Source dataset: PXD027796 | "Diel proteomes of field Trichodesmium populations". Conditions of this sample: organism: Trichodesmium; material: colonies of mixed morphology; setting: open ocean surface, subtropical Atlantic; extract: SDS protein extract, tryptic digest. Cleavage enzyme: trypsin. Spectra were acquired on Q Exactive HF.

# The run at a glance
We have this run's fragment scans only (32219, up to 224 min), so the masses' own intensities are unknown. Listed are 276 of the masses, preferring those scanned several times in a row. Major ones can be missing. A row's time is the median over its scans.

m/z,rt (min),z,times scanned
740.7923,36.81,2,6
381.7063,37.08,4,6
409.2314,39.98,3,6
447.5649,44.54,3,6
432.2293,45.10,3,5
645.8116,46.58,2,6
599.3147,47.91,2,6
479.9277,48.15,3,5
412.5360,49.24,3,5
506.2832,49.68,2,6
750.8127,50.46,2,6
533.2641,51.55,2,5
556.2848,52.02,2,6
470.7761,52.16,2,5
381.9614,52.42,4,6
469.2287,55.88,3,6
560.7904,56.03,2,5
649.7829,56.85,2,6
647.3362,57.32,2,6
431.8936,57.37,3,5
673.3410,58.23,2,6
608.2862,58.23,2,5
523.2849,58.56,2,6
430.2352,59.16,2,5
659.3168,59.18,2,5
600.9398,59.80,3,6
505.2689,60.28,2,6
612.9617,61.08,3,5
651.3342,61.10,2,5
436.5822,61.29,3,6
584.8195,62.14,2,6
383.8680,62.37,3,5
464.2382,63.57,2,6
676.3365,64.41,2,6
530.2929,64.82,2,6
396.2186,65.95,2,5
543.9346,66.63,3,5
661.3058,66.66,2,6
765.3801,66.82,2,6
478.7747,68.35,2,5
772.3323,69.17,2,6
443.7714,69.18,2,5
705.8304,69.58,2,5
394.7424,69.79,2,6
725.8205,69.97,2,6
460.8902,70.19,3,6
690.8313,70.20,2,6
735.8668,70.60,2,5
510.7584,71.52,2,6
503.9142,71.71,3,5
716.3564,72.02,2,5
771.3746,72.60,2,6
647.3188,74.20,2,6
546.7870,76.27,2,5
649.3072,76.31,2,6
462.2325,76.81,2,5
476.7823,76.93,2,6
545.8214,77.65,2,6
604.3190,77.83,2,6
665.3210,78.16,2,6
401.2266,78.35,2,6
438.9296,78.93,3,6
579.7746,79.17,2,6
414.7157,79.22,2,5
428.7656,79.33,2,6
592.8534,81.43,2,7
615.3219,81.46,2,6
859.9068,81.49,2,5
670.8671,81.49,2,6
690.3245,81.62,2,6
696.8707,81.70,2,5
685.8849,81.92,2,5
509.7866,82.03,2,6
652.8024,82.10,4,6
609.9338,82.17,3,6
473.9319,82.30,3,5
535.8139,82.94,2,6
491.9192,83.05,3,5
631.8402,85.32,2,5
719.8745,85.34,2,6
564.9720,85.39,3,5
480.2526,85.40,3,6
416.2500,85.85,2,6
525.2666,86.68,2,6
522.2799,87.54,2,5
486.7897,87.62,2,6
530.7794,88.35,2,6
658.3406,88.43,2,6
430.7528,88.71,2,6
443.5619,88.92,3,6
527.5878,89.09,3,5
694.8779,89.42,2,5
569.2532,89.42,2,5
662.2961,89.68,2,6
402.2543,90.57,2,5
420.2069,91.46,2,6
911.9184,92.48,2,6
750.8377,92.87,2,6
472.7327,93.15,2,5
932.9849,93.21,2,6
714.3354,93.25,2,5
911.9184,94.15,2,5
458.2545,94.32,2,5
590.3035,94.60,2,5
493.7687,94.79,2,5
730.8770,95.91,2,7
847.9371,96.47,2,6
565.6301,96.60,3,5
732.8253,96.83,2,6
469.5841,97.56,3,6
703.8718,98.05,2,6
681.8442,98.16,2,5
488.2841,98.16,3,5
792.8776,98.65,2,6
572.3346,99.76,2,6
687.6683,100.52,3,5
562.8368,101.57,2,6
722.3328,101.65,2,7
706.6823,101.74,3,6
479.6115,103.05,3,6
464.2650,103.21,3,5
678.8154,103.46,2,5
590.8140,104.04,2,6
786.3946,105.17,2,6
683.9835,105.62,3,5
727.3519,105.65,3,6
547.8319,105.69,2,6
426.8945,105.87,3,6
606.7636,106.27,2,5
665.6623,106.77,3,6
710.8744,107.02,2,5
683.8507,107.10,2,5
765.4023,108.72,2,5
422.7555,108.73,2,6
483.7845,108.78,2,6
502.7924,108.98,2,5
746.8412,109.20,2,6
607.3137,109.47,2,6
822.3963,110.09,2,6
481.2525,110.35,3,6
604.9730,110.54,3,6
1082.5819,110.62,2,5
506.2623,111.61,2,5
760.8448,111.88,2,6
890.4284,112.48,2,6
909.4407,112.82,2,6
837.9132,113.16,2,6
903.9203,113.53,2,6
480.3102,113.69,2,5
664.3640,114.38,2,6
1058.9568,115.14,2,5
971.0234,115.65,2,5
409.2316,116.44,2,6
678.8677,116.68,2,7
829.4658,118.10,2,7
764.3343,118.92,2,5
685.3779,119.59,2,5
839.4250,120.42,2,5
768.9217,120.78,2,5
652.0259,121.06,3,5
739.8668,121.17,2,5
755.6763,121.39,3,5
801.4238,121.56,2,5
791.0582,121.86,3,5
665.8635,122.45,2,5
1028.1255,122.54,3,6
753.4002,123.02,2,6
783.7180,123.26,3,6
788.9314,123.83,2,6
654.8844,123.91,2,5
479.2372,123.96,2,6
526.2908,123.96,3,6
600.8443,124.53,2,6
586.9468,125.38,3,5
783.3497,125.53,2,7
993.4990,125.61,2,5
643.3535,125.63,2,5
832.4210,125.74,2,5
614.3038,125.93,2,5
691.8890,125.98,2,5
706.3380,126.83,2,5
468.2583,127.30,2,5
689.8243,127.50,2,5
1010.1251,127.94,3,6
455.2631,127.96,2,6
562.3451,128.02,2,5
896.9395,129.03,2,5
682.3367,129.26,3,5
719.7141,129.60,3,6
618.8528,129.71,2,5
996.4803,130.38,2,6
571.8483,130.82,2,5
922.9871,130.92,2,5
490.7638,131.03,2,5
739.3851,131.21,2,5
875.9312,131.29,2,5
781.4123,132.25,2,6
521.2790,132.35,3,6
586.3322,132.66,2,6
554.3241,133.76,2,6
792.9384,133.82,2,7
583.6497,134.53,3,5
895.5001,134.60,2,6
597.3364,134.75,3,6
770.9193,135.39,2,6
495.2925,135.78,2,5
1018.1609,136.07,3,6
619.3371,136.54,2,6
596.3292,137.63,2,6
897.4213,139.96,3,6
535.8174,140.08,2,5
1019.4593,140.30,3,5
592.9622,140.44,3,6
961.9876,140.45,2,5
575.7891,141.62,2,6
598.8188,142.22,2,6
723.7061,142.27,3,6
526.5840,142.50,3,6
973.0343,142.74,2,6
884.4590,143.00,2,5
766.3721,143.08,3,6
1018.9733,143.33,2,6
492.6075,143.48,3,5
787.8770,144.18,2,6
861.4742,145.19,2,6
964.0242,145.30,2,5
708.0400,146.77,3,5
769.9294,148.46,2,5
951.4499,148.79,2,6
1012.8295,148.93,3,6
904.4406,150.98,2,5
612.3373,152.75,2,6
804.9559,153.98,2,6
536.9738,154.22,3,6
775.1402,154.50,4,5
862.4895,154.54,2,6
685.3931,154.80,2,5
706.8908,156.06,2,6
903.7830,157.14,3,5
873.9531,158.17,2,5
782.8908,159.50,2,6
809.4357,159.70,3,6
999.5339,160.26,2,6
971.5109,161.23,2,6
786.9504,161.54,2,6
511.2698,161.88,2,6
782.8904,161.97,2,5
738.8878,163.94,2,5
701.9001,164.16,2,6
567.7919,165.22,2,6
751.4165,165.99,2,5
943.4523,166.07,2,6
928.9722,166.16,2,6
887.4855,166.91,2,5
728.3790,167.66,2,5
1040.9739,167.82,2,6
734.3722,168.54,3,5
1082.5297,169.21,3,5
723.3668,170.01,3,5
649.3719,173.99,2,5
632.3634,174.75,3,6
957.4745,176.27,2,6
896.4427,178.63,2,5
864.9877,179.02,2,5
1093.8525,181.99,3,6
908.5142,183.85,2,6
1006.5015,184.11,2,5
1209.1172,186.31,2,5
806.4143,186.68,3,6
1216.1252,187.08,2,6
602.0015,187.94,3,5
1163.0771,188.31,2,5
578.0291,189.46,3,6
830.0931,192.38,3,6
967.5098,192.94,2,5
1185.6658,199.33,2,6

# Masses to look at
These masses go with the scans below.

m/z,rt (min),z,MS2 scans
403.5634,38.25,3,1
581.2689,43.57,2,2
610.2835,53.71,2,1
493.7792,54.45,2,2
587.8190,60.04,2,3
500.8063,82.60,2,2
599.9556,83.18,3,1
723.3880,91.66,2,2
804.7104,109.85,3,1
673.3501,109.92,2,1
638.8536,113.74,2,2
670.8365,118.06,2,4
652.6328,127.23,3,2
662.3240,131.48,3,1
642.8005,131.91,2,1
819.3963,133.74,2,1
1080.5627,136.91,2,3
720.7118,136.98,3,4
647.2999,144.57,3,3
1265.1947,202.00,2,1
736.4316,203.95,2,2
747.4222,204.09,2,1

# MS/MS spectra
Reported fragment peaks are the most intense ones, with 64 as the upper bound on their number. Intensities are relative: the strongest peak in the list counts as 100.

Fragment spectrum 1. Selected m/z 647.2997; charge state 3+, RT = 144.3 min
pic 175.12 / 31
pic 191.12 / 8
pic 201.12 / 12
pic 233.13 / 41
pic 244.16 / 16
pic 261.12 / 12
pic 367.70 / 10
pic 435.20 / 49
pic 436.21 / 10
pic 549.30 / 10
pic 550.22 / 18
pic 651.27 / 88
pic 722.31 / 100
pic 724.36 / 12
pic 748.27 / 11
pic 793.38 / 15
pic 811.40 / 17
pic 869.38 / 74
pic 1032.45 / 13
Potential peptides:
1) FDKGYISPYFATDMER - 99%
Peak labels:
pic 175.12 / 31 <y1>
pic 191.12 / 8 <none>
pic 201.12 / 12 <int. IS>
pic 233.13 / 41 <int. PY-28>
pic 244.16 / 16 <none>
pic 261.12 / 12 <int. PY>
pic 367.70 / 10 <none>
pic 435.20 / 49 <y3>
pic 436.21 / 10 <none>
pic 549.30 / 10 <none>
pic 550.22 / 18 <y4>
pic 651.27 / 88 <y5>
pic 722.31 / 100 <y6>
pic 724.36 / 12 <b6>
pic 748.27 / 11 <none>
pic 793.38 / 15 <b7-18>
pic 811.40 / 17 <b7>
pic 869.38 / 74 <y7>
pic 1032.45 / 13 <y8>

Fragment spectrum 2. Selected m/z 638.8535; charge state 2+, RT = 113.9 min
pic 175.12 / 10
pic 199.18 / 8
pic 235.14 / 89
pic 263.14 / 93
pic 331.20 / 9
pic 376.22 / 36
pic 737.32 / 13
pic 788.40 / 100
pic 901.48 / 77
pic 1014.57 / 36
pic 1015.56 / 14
Potential peptides:
1) VYLLGNQNLSR - 99%
Peak labels:
pic 175.12 / 10 <y1>
pic 199.18 / 8 <none>
pic 235.14 / 89 <a2>
pic 263.14 / 93 <b2>
pic 331.20 / 9 <none>
pic 376.22 / 36 <b3>
pic 737.32 / 13 <none>
pic 788.40 / 100 <y7>
pic 901.48 / 77 <y8>
pic 1014.57 / 36 <y9>
pic 1015.56 / 14 <b9>

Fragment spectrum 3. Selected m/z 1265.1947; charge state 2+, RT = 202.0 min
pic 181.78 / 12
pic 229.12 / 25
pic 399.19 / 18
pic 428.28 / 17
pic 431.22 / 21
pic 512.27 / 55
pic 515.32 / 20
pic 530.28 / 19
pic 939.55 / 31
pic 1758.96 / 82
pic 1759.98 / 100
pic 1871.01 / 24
Potential peptides:
1) VESTLIQPTFVIDFPVEVSPLAK - 90%
Peak labels:
pic 181.78 / 12 <none>
pic 229.12 / 25 <b2>
pic 399.19 / 18 <b4-18>
pic 428.28 / 17 <y4>
pic 431.22 / 21 <none>
pic 512.27 / 55 <b5-18>
pic 515.32 / 20 <y5>
pic 530.28 / 19 <b5>
pic 939.55 / 31 <y9>
pic 1758.96 / 82 <y16>
pic 1759.98 / 100 <none>
pic 1871.01 / 24 <none>

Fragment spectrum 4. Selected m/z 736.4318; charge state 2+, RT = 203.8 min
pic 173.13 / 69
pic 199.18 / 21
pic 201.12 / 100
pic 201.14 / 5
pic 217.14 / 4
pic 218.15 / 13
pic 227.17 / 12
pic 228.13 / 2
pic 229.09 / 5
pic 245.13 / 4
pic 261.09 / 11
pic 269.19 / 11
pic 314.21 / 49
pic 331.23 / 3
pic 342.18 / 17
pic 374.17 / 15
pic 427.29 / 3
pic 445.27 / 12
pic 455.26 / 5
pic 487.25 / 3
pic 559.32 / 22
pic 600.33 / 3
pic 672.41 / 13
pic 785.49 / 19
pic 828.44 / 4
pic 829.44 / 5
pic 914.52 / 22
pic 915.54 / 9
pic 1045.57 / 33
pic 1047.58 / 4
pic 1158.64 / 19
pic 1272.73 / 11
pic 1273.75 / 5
Potential peptides:
1) TVIIMELINNIAK - 70%
2) TVLIMELINNIAK - 30%
I/L variants: identical fragment masses.
Peak labels for the leading candidate:
pic 173.13 / 69 <a2>
pic 199.18 / 21 <int. II-28>
pic 201.12 / 100 <b2>
pic 201.14 / 5 <none>
pic 217.14 / 4 <int. IM-28>
pic 218.15 / 13 <y2>
pic 227.17 / 12 <int. II>
pic 228.13 / 2 <int. IN>
pic 229.09 / 5 <int. NN>
pic 245.13 / 4 <int. IM>
pic 261.09 / 11 <int. ME>
pic 269.19 / 11 <none>
pic 314.21 / 49 <b3>
pic 331.23 / 3 <y3>
pic 342.18 / 17 <int. INN>
pic 374.17 / 15 <int. IME>
pic 427.29 / 3 <b4>
pic 445.27 / 12 <y4>
pic 455.26 / 5 <none>
pic 487.25 / 3 <int. IIME>
pic 559.32 / 22 <y5>
pic 600.33 / 3 <none>
pic 672.41 / 13 <y6>
pic 785.49 / 19 <y7>
pic 828.44 / 4 <none>
pic 829.44 / 5 <none>
pic 914.52 / 22 <y8>
pic 915.54 / 9 <none>
pic 1045.57 / 33 <y9>
pic 1047.58 / 4 <none>
pic 1158.64 / 19 <y10>
pic 1272.73 / 11 <none>
pic 1273.75 / 5 <none>

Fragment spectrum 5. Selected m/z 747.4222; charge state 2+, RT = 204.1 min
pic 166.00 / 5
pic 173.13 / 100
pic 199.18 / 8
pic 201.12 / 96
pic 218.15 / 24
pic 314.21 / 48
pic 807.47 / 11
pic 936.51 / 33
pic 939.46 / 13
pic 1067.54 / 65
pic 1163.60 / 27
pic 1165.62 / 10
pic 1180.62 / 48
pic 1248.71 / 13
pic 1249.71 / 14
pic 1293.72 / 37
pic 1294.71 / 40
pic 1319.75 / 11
Potential peptides:
1) TVIIMELINNIAK + a sodium ion in place of a proton (+21.982 Da) (site open) - 60%
2) TVLIMELINNIAK, carrying a sodium ion in place of a proton (+21.982 Da) at an undetermined site - 30%
I/L variants: identical fragment masses.
Peak labels for the leading candidate:
pic 166.00 / 5 <none>
pic 173.13 / 100 <a2>
pic 199.18 / 8 <none>
pic 201.12 / 96 <b2>
pic 218.15 / 24 <y2>
pic 314.21 / 48 <b3>
pic 807.47 / 11 <none>
pic 936.51 / 33 <y8>
pic 939.46 / 13 <none>
pic 1067.54 / 65 <y9>
pic 1163.60 / 27 <b10>
pic 1165.62 / 10 <none>
pic 1180.62 / 48 <y10>
pic 1248.71 / 13 <none>
pic 1249.71 / 14 <none>
pic 1293.72 / 37 <y11>
pic 1294.71 / 40 <y11 M+1>
pic 1319.75 / 11 <none>

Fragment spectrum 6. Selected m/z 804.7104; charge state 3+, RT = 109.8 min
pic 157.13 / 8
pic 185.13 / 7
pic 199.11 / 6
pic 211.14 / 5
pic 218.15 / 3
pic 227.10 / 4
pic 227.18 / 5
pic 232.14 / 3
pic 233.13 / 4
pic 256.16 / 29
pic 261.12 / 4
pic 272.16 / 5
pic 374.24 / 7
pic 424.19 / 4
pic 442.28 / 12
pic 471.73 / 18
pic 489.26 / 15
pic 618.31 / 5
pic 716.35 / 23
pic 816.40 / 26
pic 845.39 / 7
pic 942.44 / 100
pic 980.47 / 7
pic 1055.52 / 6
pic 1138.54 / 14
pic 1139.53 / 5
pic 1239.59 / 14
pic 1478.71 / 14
Potential peptides:
1) LASEEM[Oxidation]EKPYYIPENC[Carbamidomethyl]PIGR - 90%
Peak labels:
pic 157.13 / 8 <a2>
pic 185.13 / 7 <b2>
pic 199.11 / 6 <int. PE-28>
pic 211.14 / 5 <int. IP>
pic 218.15 / 3 <none>
pic 227.10 / 4 <int. PE>
pic 227.18 / 5 <none>
pic 232.14 / 3 <y2>
pic 233.13 / 4 <int. PY-28>
pic 256.16 / 29 <none>
pic 261.12 / 4 <int. PY>
pic 272.16 / 5 <b3>
pic 374.24 / 7 <none>
pic 424.19 / 4 <int. PYY>
pic 442.28 / 12 <y4>
pic 471.73 / 18 <y8^2>
pic 489.26 / 15 <none>
pic 618.31 / 5 <none>
pic 716.35 / 23 <y6>
pic 816.40 / 26 <none>
pic 845.39 / 7 <y7>
pic 942.44 / 100 <y8>
pic 980.47 / 7 <none>
pic 1055.52 / 6 <y9>
pic 1138.54 / 14 <none>
pic 1139.53 / 5 <none>
pic 1239.59 / 14 <none>
pic 1478.71 / 14 <y12>

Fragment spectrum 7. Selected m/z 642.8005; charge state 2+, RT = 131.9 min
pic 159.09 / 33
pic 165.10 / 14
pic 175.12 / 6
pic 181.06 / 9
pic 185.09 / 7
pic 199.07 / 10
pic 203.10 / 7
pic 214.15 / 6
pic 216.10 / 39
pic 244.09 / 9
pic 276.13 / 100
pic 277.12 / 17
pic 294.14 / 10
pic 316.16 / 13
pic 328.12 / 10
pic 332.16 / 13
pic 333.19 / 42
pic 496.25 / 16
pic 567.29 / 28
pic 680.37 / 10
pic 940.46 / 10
Potential peptides:
1) TNEEMIAYWK - 99%
Peak labels:
pic 159.09 / 33 <imm. W>
pic 165.10 / 14 <none>
pic 175.12 / 6 <none>
pic 181.06 / 9 <none>
pic 185.09 / 7 <none>
pic 199.07 / 10 <b2-17>
pic 203.10 / 7 <none>
pic 214.15 / 6 <none>
pic 216.10 / 39 <b2>
pic 244.09 / 9 <int. NE>
pic 276.13 / 100 <none>
pic 277.12 / 17 <none>
pic 294.14 / 10 <none>
pic 316.16 / 13 <y2-17>
pic 328.12 / 10 <b3-17>
pic 332.16 / 13 <none>
pic 333.19 / 42 <y2>
pic 496.25 / 16 <y3>
pic 567.29 / 28 <y4>
pic 680.37 / 10 <y5>
pic 940.46 / 10 <y7>

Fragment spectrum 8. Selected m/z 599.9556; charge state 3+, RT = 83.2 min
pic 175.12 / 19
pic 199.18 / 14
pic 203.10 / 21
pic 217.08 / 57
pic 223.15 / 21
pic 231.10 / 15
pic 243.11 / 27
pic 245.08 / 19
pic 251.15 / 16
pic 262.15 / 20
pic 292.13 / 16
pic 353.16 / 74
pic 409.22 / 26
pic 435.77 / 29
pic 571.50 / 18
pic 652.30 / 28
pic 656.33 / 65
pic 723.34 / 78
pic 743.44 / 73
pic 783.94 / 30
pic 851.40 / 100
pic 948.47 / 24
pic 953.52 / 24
Potential peptides:
1) KLNQGDYQGAANEFSR - 90%
Peak labels:
pic 175.12 / 19 <y1>
pic 199.18 / 14 <none>
pic 203.10 / 21 <none>
pic 217.08 / 57 <none>
pic 223.15 / 21 <none>
pic 231.10 / 15 <none>
pic 243.11 / 27 <int. NQ>
pic 245.08 / 19 <none>
pic 251.15 / 16 <none>
pic 262.15 / 20 <y2>
pic 292.13 / 16 <int. YQ>
pic 353.16 / 74 <none>
pic 409.22 / 26 <y3>
pic 435.77 / 29 <none>
pic 571.50 / 18 <none>
pic 652.30 / 28 <y5>
pic 656.33 / 65 <b6>
pic 723.34 / 78 <y6>
pic 743.44 / 73 <none>
pic 783.94 / 30 <none>
pic 851.40 / 100 <y8>
pic 948.47 / 24 <none>
pic 953.52 / 24 <none>

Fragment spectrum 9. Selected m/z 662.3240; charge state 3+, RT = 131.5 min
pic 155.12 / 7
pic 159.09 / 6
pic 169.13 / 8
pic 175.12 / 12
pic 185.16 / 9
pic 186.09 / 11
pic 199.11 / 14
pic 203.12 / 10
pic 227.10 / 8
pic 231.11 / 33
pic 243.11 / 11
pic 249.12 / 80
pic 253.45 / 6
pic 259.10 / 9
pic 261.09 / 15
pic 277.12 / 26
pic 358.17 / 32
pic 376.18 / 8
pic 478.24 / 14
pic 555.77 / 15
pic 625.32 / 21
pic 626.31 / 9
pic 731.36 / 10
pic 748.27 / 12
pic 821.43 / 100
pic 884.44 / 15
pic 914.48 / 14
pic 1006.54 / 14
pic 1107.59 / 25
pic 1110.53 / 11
Potential peptides:
1) EFVMENQTGKPVFTAMR - 99%
Peak labels:
pic 155.12 / 7 <none>
pic 159.09 / 6 <none>
pic 169.13 / 8 <none>
pic 175.12 / 12 <y1>
pic 185.16 / 9 <none>
pic 186.09 / 11 <none>
pic 199.11 / 14 <none>
pic 203.12 / 10 <none>
pic 227.10 / 8 <none>
pic 231.11 / 33 <y4-17^2>
pic 243.11 / 11 <int. NQ>
pic 249.12 / 80 <a2>
pic 253.45 / 6 <none>
pic 259.10 / 9 <b2-18>
pic 261.09 / 15 <int. ME>
pic 277.12 / 26 <b2>
pic 358.17 / 32 <b3-18>
pic 376.18 / 8 <b3>
pic 478.24 / 14 <y4>
pic 555.77 / 15 <none>
pic 625.32 / 21 <y5>
pic 626.31 / 9 <none>
pic 731.36 / 10 <y13-17^2>
pic 748.27 / 12 <none>
pic 821.43 / 100 <y7>
pic 884.44 / 15 <none>
pic 914.48 / 14 <none>
pic 1006.54 / 14 <y9>
pic 1107.59 / 25 <y10>
pic 1110.53 / 11 <none>

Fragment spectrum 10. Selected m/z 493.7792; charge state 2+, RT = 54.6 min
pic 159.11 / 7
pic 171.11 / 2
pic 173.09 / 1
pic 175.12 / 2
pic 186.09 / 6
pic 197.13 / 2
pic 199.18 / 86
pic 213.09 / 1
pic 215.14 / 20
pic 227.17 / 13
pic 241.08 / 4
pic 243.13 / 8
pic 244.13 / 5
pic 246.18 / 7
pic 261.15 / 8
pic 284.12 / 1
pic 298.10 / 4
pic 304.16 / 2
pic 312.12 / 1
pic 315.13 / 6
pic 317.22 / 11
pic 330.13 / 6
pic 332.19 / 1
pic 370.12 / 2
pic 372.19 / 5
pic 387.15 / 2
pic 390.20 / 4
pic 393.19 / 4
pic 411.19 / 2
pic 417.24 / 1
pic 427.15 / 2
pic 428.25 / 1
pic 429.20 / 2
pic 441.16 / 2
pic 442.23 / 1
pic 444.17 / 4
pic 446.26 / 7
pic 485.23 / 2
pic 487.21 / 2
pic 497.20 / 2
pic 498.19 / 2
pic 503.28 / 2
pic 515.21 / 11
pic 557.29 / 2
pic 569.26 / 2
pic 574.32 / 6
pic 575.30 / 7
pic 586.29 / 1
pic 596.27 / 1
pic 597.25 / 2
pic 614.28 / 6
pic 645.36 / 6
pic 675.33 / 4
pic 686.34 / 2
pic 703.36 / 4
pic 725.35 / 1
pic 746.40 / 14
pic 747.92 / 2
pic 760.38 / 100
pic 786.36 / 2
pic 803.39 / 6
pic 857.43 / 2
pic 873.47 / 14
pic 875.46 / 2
Potential peptides: unknown

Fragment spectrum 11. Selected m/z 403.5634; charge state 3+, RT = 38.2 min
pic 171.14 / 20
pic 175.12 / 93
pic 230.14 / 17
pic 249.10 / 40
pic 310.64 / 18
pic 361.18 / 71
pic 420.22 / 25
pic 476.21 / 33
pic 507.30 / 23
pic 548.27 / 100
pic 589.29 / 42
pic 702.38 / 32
Potential peptides:
1) LKQHIIDGER - 99%
Peak labels:
pic 171.14 / 20 <none>
pic 175.12 / 93 <y1>
pic 230.14 / 17 <none>
pic 249.10 / 40 <none>
pic 310.64 / 18 <none>
pic 361.18 / 71 <y3>
pic 420.22 / 25 <y7^2>
pic 476.21 / 33 <y4>
pic 507.30 / 23 <b4>
pic 548.27 / 100 <none>
pic 589.29 / 42 <y5>
pic 702.38 / 32 <y6>

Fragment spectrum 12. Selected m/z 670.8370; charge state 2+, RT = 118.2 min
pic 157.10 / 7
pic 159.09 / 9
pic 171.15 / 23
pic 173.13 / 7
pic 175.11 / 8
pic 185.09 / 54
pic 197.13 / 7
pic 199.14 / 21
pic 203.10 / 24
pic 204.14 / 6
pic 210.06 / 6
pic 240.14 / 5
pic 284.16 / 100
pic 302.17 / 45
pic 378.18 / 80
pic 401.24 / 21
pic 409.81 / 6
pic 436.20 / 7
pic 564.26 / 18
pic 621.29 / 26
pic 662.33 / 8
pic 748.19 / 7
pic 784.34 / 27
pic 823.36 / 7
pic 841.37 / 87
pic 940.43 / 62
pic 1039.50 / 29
Potential peptides:
1) TTVVVGYGWC[Propionamide]GK - 90%
Peak labels:
pic 157.10 / 7 <int. VG>
pic 159.09 / 9 <imm. W>
pic 171.15 / 23 <int. VV-28>
pic 173.13 / 7 <none>
pic 175.11 / 8 <a2>
pic 185.09 / 54 <b2-18>
pic 197.13 / 7 <none>
pic 199.14 / 21 <int. VV>
pic 203.10 / 24 <b2>
pic 204.14 / 6 <y2>
pic 210.06 / 6 <none>
pic 240.14 / 5 <none>
pic 284.16 / 100 <b3-18>
pic 302.17 / 45 <b3>
pic 378.18 / 80 <y3>
pic 401.24 / 21 <b4>
pic 409.81 / 6 <none>
pic 436.20 / 7 <none>
pic 564.26 / 18 <y4>
pic 621.29 / 26 <y5>
pic 662.33 / 8 <p-17^2>
pic 748.19 / 7 <none>
pic 784.34 / 27 <y6>
pic 823.36 / 7 <none>
pic 841.37 / 87 <y7>
pic 940.43 / 62 <y8>
pic 1039.50 / 29 <y9>

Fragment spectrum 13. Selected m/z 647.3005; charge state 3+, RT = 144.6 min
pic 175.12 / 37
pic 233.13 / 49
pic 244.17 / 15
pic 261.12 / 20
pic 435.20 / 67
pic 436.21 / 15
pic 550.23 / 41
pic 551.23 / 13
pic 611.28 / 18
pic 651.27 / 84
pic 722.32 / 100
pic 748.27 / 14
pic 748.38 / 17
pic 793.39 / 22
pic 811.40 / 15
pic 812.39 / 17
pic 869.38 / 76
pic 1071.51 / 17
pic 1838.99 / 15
Same precursor as scan 1 and at about the same time. Recurring here: scan 1's b7, y1, y3, y4, y5, y6 and y7.
Potential peptides:
1) FDKGYISPYFATDMER - 99%
Peak labels:
pic 175.12 / 37 <y1>
pic 233.13 / 49 <int. PY-28>
pic 244.17 / 15 <none>
pic 261.12 / 20 <int. PY>
pic 435.20 / 67 <y3>
pic 436.21 / 15 <none>
pic 550.23 / 41 <y4>
pic 551.23 / 13 <none>
pic 611.28 / 18 <b5>
pic 651.27 / 84 <y5>
pic 722.32 / 100 <y6>
pic 748.27 / 14 <none>
pic 748.38 / 17 <none>
pic 793.39 / 22 <b7-18>
pic 811.40 / 15 <b7>
pic 812.39 / 17 <none>
pic 869.38 / 76 <y7>
pic 1071.51 / 17 <b9>
pic 1838.99 / 15 <none>

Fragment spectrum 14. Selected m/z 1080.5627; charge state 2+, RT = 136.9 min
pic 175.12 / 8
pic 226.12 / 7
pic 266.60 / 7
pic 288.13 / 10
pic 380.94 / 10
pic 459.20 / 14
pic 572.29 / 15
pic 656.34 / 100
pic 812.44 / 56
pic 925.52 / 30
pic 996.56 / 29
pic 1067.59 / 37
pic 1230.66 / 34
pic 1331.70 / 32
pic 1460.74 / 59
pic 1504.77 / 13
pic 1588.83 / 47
Potential peptides:
1) C[Propionamide]LNGLKETYAALGVPAGNAAR - 75%
Peak labels:
pic 175.12 / 8 <y1>
pic 226.12 / 7 <int. PAG>
pic 266.60 / 7 <none>
pic 288.13 / 10 <b2>
pic 380.94 / 10 <none>
pic 459.20 / 14 <b4>
pic 572.29 / 15 <b5>
pic 656.34 / 100 <y7>
pic 812.44 / 56 <y9>
pic 925.52 / 30 <y10>
pic 996.56 / 29 <y11>
pic 1067.59 / 37 <y12>
pic 1230.66 / 34 <y13>
pic 1331.70 / 32 <y14>
pic 1460.74 / 59 <y15>
pic 1504.77 / 13 <b14>
pic 1588.83 / 47 <y16>

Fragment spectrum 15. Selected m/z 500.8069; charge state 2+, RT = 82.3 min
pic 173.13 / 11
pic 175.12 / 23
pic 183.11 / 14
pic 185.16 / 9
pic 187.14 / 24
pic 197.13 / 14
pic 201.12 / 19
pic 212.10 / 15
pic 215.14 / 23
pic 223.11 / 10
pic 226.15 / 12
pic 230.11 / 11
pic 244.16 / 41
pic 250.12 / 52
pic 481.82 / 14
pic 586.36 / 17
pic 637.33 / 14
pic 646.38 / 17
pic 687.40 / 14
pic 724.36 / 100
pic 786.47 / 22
Potential peptides: none found

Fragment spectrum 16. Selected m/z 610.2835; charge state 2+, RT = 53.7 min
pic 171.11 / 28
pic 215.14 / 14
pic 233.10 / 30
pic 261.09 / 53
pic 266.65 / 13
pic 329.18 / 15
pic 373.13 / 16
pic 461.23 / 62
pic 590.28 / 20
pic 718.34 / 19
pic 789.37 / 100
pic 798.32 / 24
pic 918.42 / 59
Potential peptides:
1) GLMEAQEDQAK - 99%
Peak labels:
pic 171.11 / 28 <b2>
pic 215.14 / 14 <none>
pic 233.10 / 30 <int. ME-28>
pic 261.09 / 53 <int. ME>
pic 266.65 / 13 <none>
pic 329.18 / 15 <y3-17>
pic 373.13 / 16 <int. QED>
pic 461.23 / 62 <y4>
pic 590.28 / 20 <y5>
pic 718.34 / 19 <y6>
pic 789.37 / 100 <y7>
pic 798.32 / 24 <none>
pic 918.42 / 59 <y8>

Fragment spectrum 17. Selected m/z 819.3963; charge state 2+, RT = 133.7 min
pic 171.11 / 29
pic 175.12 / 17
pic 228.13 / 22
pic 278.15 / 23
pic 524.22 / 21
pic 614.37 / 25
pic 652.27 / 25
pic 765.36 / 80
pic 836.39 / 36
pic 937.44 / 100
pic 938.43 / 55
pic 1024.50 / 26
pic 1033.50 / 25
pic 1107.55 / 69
Potential peptides:
1) VAGTDSGITALQMDMK - 99%
Peak labels:
pic 171.11 / 29 <b2>
pic 175.12 / 17 <none>
pic 228.13 / 22 <b3>
pic 278.15 / 23 <y2>
pic 524.22 / 21 <y4>
pic 614.37 / 25 <none>
pic 652.27 / 25 <y5>
pic 765.36 / 80 <y6>
pic 836.39 / 36 <y7>
pic 937.44 / 100 <y8>
pic 938.43 / 55 <none>
pic 1024.50 / 26 <none>
pic 1033.50 / 25 <y9-17>
pic 1107.55 / 69 <y10>

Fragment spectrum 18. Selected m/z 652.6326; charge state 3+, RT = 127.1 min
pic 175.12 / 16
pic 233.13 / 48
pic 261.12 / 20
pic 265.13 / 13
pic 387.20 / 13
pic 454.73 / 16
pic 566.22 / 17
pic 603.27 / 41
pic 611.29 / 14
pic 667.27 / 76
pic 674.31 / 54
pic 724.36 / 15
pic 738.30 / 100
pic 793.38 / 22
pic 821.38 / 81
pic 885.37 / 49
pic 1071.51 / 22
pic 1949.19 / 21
Relative to scan 13, the neutral mass is about 16.00 Da heavier. Shared peaks include scan 13's b5, b9 and y1. Shifted by that mass: scan 13's y4 to 566.22, y5 to 667.27, y6 to 738.30, y7 to 885.37.
Potential peptides:
1) FDKGYISPYFATDM[Oxidation]ER - 99%
Peak labels:
pic 175.12 / 16 <y1>
pic 233.13 / 48 <int. PY-28>
pic 261.12 / 20 <int. PY>
pic 265.13 / 13 <none>
pic 387.20 / 13 <y3-64>
pic 454.73 / 16 <b8^2>
pic 566.22 / 17 <y4>
pic 603.27 / 41 <y5-64>
pic 611.29 / 14 <b5>
pic 667.27 / 76 <y5>
pic 674.31 / 54 <y6-64>
pic 724.36 / 15 <b6>
pic 738.30 / 100 <y6>
pic 793.38 / 22 <b7-18>
pic 821.38 / 81 <y7-64>
pic 885.37 / 49 <y7>
pic 1071.51 / 22 <b9>
pic 1949.19 / 21 <none>

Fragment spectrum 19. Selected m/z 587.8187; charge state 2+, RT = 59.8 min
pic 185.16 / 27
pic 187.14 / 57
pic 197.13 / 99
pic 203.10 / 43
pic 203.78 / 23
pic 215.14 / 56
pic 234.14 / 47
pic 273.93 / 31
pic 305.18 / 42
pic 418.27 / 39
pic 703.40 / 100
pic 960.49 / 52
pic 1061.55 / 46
Potential peptides:
1) ITEQGEVLASK - 99%
Peak labels:
pic 185.16 / 27 <none>
pic 187.14 / 57 <a2>
pic 197.13 / 99 <b2-18>
pic 203.10 / 43 <none>
pic 203.78 / 23 <none>
pic 215.14 / 56 <b2>
pic 234.14 / 47 <y2>
pic 273.93 / 31 <none>
pic 305.18 / 42 <y3>
pic 418.27 / 39 <y4>
pic 703.40 / 100 <y7>
pic 960.49 / 52 <y9>
pic 1061.55 / 46 <y10>

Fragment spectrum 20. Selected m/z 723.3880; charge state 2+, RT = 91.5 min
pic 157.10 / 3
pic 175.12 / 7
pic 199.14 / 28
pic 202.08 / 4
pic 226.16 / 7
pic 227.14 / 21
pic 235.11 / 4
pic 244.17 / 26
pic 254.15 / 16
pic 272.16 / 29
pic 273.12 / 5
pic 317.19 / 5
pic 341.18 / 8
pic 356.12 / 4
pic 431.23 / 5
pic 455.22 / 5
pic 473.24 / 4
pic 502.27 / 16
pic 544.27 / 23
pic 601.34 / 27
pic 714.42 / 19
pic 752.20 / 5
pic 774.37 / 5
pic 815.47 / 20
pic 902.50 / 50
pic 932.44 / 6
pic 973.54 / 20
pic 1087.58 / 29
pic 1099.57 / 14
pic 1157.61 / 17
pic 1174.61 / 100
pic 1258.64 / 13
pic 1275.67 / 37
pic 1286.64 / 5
Potential peptides:
1) [Carbamidomethyl]-ITSNASTIVANAAR - 85%
Peak labels:
pic 157.10 / 3 <none>
pic 175.12 / 7 <y1>
pic 199.14 / 28 <none>
pic 202.08 / 4 <int. SN>
pic 226.16 / 7 <none>
pic 227.14 / 21 <none>
pic 235.11 / 4 <none>
pic 244.17 / 26 <a2>
pic 254.15 / 16 <b2-18>
pic 272.16 / 29 <b2>
pic 273.12 / 5 <int. SNA>
pic 317.19 / 5 <y3>
pic 341.18 / 8 <b3-18>
pic 356.12 / 4 <none>
pic 431.23 / 5 <y4>
pic 455.22 / 5 <b4-18>
pic 473.24 / 4 <b4>
pic 502.27 / 16 <y5>
pic 544.27 / 23 <b5>
pic 601.34 / 27 <y6>
pic 714.42 / 19 <y7>
pic 752.20 / 5 <none>
pic 774.37 / 5 <none>
pic 815.47 / 20 <y8>
pic 902.50 / 50 <y9>
pic 932.44 / 6 <none>
pic 973.54 / 20 <y10>
pic 1087.58 / 29 <y11>
pic 1099.57 / 14 <none>
pic 1157.61 / 17 <none>
pic 1174.61 / 100 <y12>
pic 1258.64 / 13 <y13-17>
pic 1275.67 / 37 <y13>
pic 1286.64 / 5 <none>

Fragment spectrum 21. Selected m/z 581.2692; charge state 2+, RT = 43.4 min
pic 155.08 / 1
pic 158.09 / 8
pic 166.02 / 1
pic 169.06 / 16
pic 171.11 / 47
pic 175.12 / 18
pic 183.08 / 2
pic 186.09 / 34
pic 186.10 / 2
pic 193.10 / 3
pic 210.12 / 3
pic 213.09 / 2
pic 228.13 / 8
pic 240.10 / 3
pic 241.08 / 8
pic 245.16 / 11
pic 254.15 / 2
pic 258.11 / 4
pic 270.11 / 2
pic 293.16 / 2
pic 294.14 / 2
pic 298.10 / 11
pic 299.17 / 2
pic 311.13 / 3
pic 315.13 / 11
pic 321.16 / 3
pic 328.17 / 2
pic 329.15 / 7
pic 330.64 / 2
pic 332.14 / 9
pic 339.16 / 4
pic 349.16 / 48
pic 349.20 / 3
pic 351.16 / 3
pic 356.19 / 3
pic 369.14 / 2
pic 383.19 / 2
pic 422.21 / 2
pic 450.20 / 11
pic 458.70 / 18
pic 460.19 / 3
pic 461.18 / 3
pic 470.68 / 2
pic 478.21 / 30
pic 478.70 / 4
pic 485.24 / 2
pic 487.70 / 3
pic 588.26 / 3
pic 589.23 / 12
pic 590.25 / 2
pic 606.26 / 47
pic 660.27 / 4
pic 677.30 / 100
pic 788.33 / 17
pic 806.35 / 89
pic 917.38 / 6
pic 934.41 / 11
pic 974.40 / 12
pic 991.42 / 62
Potential peptides:
1) GLGQEAQEC[Propionamide]R - 90%
Peak labels:
pic 155.08 / 1 <none>
pic 158.09 / 8 <y1-17>
pic 166.02 / 1 <none>
pic 169.06 / 16 <none>
pic 171.11 / 47 <b2>
pic 175.12 / 18 <y1>
pic 183.08 / 2 <none>
pic 186.09 / 34 <int. GQ>
pic 186.10 / 2 <none>
pic 193.10 / 3 <none>
pic 210.12 / 3 <b3-18>
pic 213.09 / 2 <none>
pic 228.13 / 8 <b3>
pic 240.10 / 3 <int. QE-18>
pic 241.08 / 8 <none>
pic 245.16 / 11 <none>
pic 254.15 / 2 <none>
pic 258.11 / 4 <int. QE>
pic 270.11 / 2 <none>
pic 293.16 / 2 <none>
pic 294.14 / 2 <none>
pic 298.10 / 11 <none>
pic 299.17 / 2 <int. LGQ>
pic 311.13 / 3 <int. QEA-18>
pic 315.13 / 11 <int. GQE>
pic 321.16 / 3 <none>
pic 328.17 / 2 <none>
pic 329.15 / 7 <int. QEA>
pic 330.64 / 2 <y5-17^2>
pic 332.14 / 9 <y2-17>
pic 339.16 / 4 <none>
pic 349.16 / 48 <y2>
pic 349.20 / 3 <none>
pic 351.16 / 3 <none>
pic 356.19 / 3 <b4>
pic 369.14 / 2 <none>
pic 383.19 / 2 <none>
pic 422.21 / 2 <none>
pic 450.20 / 11 <none>
pic 458.70 / 18 <y7-18^2>
pic 460.19 / 3 <y3-18>
pic 461.18 / 3 <y3-17>
pic 470.68 / 2 <none>
pic 478.21 / 30 <y3>
pic 478.70 / 4 <none>
pic 485.24 / 2 <b5>
pic 487.70 / 3 <y8-17^2>
pic 588.26 / 3 <y4-18>
pic 589.23 / 12 <y4-17>
pic 590.25 / 2 <none>
pic 606.26 / 47 <y4>
pic 660.27 / 4 <y5-17>
pic 677.30 / 100 <y5>
pic 788.33 / 17 <y6-18>
pic 806.35 / 89 <y6>
pic 917.38 / 6 <y7-17>
pic 934.41 / 11 <y7>
pic 974.40 / 12 <y8-17>
pic 991.42 / 62 <y8>

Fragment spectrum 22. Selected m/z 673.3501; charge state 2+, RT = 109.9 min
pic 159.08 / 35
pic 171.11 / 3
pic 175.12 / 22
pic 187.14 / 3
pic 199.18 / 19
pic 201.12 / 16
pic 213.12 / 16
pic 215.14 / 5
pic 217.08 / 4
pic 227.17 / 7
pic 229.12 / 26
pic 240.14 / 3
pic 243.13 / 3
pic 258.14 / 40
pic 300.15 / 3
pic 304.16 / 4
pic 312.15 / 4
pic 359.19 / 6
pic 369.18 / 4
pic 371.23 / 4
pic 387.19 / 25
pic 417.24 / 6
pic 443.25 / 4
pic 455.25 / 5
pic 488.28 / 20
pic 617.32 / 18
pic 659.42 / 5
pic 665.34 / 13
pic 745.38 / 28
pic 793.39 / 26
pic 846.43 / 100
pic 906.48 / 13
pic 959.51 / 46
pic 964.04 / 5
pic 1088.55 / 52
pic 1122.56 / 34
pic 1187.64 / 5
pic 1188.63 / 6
Potential peptides:
1) SAVEITQEALER - 99%
Peak labels:
pic 159.08 / 35 <b2>
pic 171.11 / 3 <int. AV>
pic 175.12 / 22 <y1>
pic 187.14 / 3 <int. IT-28>
pic 199.18 / 19 <none>
pic 201.12 / 16 <int. VE-28>
pic 213.12 / 16 <none>
pic 215.14 / 5 <int. IT>
pic 217.08 / 4 <none>
pic 227.17 / 7 <none>
pic 229.12 / 26 <int. VE>
pic 240.14 / 3 <b3-18>
pic 243.13 / 3 <int. EI>
pic 258.14 / 40 <b3>
pic 300.15 / 3 <int. AVE>
pic 304.16 / 4 <y2>
pic 312.15 / 4 <none>
pic 359.19 / 6 <a4>
pic 369.18 / 4 <b4-18>
pic 371.23 / 4 <none>
pic 387.19 / 25 <b4>
pic 417.24 / 6 <y3>
pic 443.25 / 4 <int. VEIT>
pic 455.25 / 5 <none>
pic 488.28 / 20 <y4>
pic 617.32 / 18 <y5>
pic 659.42 / 5 <none>
pic 665.34 / 13 <none>
pic 745.38 / 28 <y6>
pic 793.39 / 26 <none>
pic 846.43 / 100 <y7>
pic 906.48 / 13 <none>
pic 959.51 / 46 <y8>
pic 964.04 / 5 <none>
pic 1088.55 / 52 <y9>
pic 1122.56 / 34 <none>
pic 1187.64 / 5 <none>
pic 1188.63 / 6 <none>

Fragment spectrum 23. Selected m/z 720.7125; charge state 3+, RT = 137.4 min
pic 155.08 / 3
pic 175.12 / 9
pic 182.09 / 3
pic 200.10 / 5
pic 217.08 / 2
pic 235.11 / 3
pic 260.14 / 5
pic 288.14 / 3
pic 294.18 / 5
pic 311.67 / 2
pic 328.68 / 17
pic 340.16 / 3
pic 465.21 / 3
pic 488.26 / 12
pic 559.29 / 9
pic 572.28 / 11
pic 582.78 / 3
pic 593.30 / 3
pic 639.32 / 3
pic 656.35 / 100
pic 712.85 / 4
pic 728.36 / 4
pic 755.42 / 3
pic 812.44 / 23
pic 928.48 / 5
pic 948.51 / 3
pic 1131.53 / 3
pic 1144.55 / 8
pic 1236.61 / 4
Potential peptides:
1) C[Propionamide]LNGLKETYAALGVPAGNAAR - 40%
Peak labels:
pic 155.08 / 3 <none>
pic 175.12 / 9 <y1>
pic 182.09 / 3 <none>
pic 200.10 / 5 <none>
pic 217.08 / 2 <none>
pic 235.11 / 3 <int. YA>
pic 260.14 / 5 <a2>
pic 288.14 / 3 <b2>
pic 294.18 / 5 <none>
pic 311.67 / 2 <none>
pic 328.68 / 17 <y7^2>
pic 340.16 / 3 <int. PAGN>
pic 465.21 / 3 <none>
pic 488.26 / 12 <y5>
pic 559.29 / 9 <y6>
pic 572.28 / 11 <b5>
pic 582.78 / 3 <b10^2>
pic 593.30 / 3 <none>
pic 639.32 / 3 <y7-17>
pic 656.35 / 100 <y7>
pic 712.85 / 4 <none>
pic 728.36 / 4 <none>
pic 755.42 / 3 <y8>
pic 812.44 / 23 <y9>
pic 928.48 / 5 <y19-17^2>
pic 948.51 / 3 <none>
pic 1131.53 / 3 <none>
pic 1144.55 / 8 <none>
pic 1236.61 / 4 <none>

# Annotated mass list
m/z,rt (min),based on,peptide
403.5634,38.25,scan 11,LKQHIIDGER
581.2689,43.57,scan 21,GLGQEAQEC[Propionamide]R
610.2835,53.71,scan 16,GLMEAQEDQAK
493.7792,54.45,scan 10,unassigned
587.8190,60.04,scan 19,ITEQGEVLASK
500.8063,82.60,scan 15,unassigned
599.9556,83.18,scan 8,KLNQGDYQGAANEFSR
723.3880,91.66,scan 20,[Carbamidomethyl]-ITSNASTIVANAAR
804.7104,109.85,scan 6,LASEEM[Oxidation]EKPYYIPENC[Carbamidomethyl]PIGR
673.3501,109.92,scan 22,SAVEITQEALER
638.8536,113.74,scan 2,VYLLGNQNLSR
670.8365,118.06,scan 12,TTVVVGYGWC[Propionamide]GK
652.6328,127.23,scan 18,FDKGYISPYFATDM[Oxidation]ER
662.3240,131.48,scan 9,EFVMENQTGKPVFTAMR
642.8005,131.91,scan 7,TNEEMIAYWK
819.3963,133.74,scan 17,VAGTDSGITALQMDMK
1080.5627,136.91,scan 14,C[Propionamide]LNGLKETYAALGVPAGNAAR (uncertain)
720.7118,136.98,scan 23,C[Propionamide]LNGLKETYAALGVPAGNAAR (only a guess)
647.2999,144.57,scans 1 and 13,FDKGYISPYFATDMER
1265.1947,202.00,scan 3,VESTLIQPTFVIDFPVEVSPLAK
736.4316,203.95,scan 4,TVIIMELINNIAK (I or L uncertain)
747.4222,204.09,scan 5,"TVIIMELINNIAK and a sodium ion in place of a proton (+21.982 Da), position not fixed by the fragments (I or L uncertain)"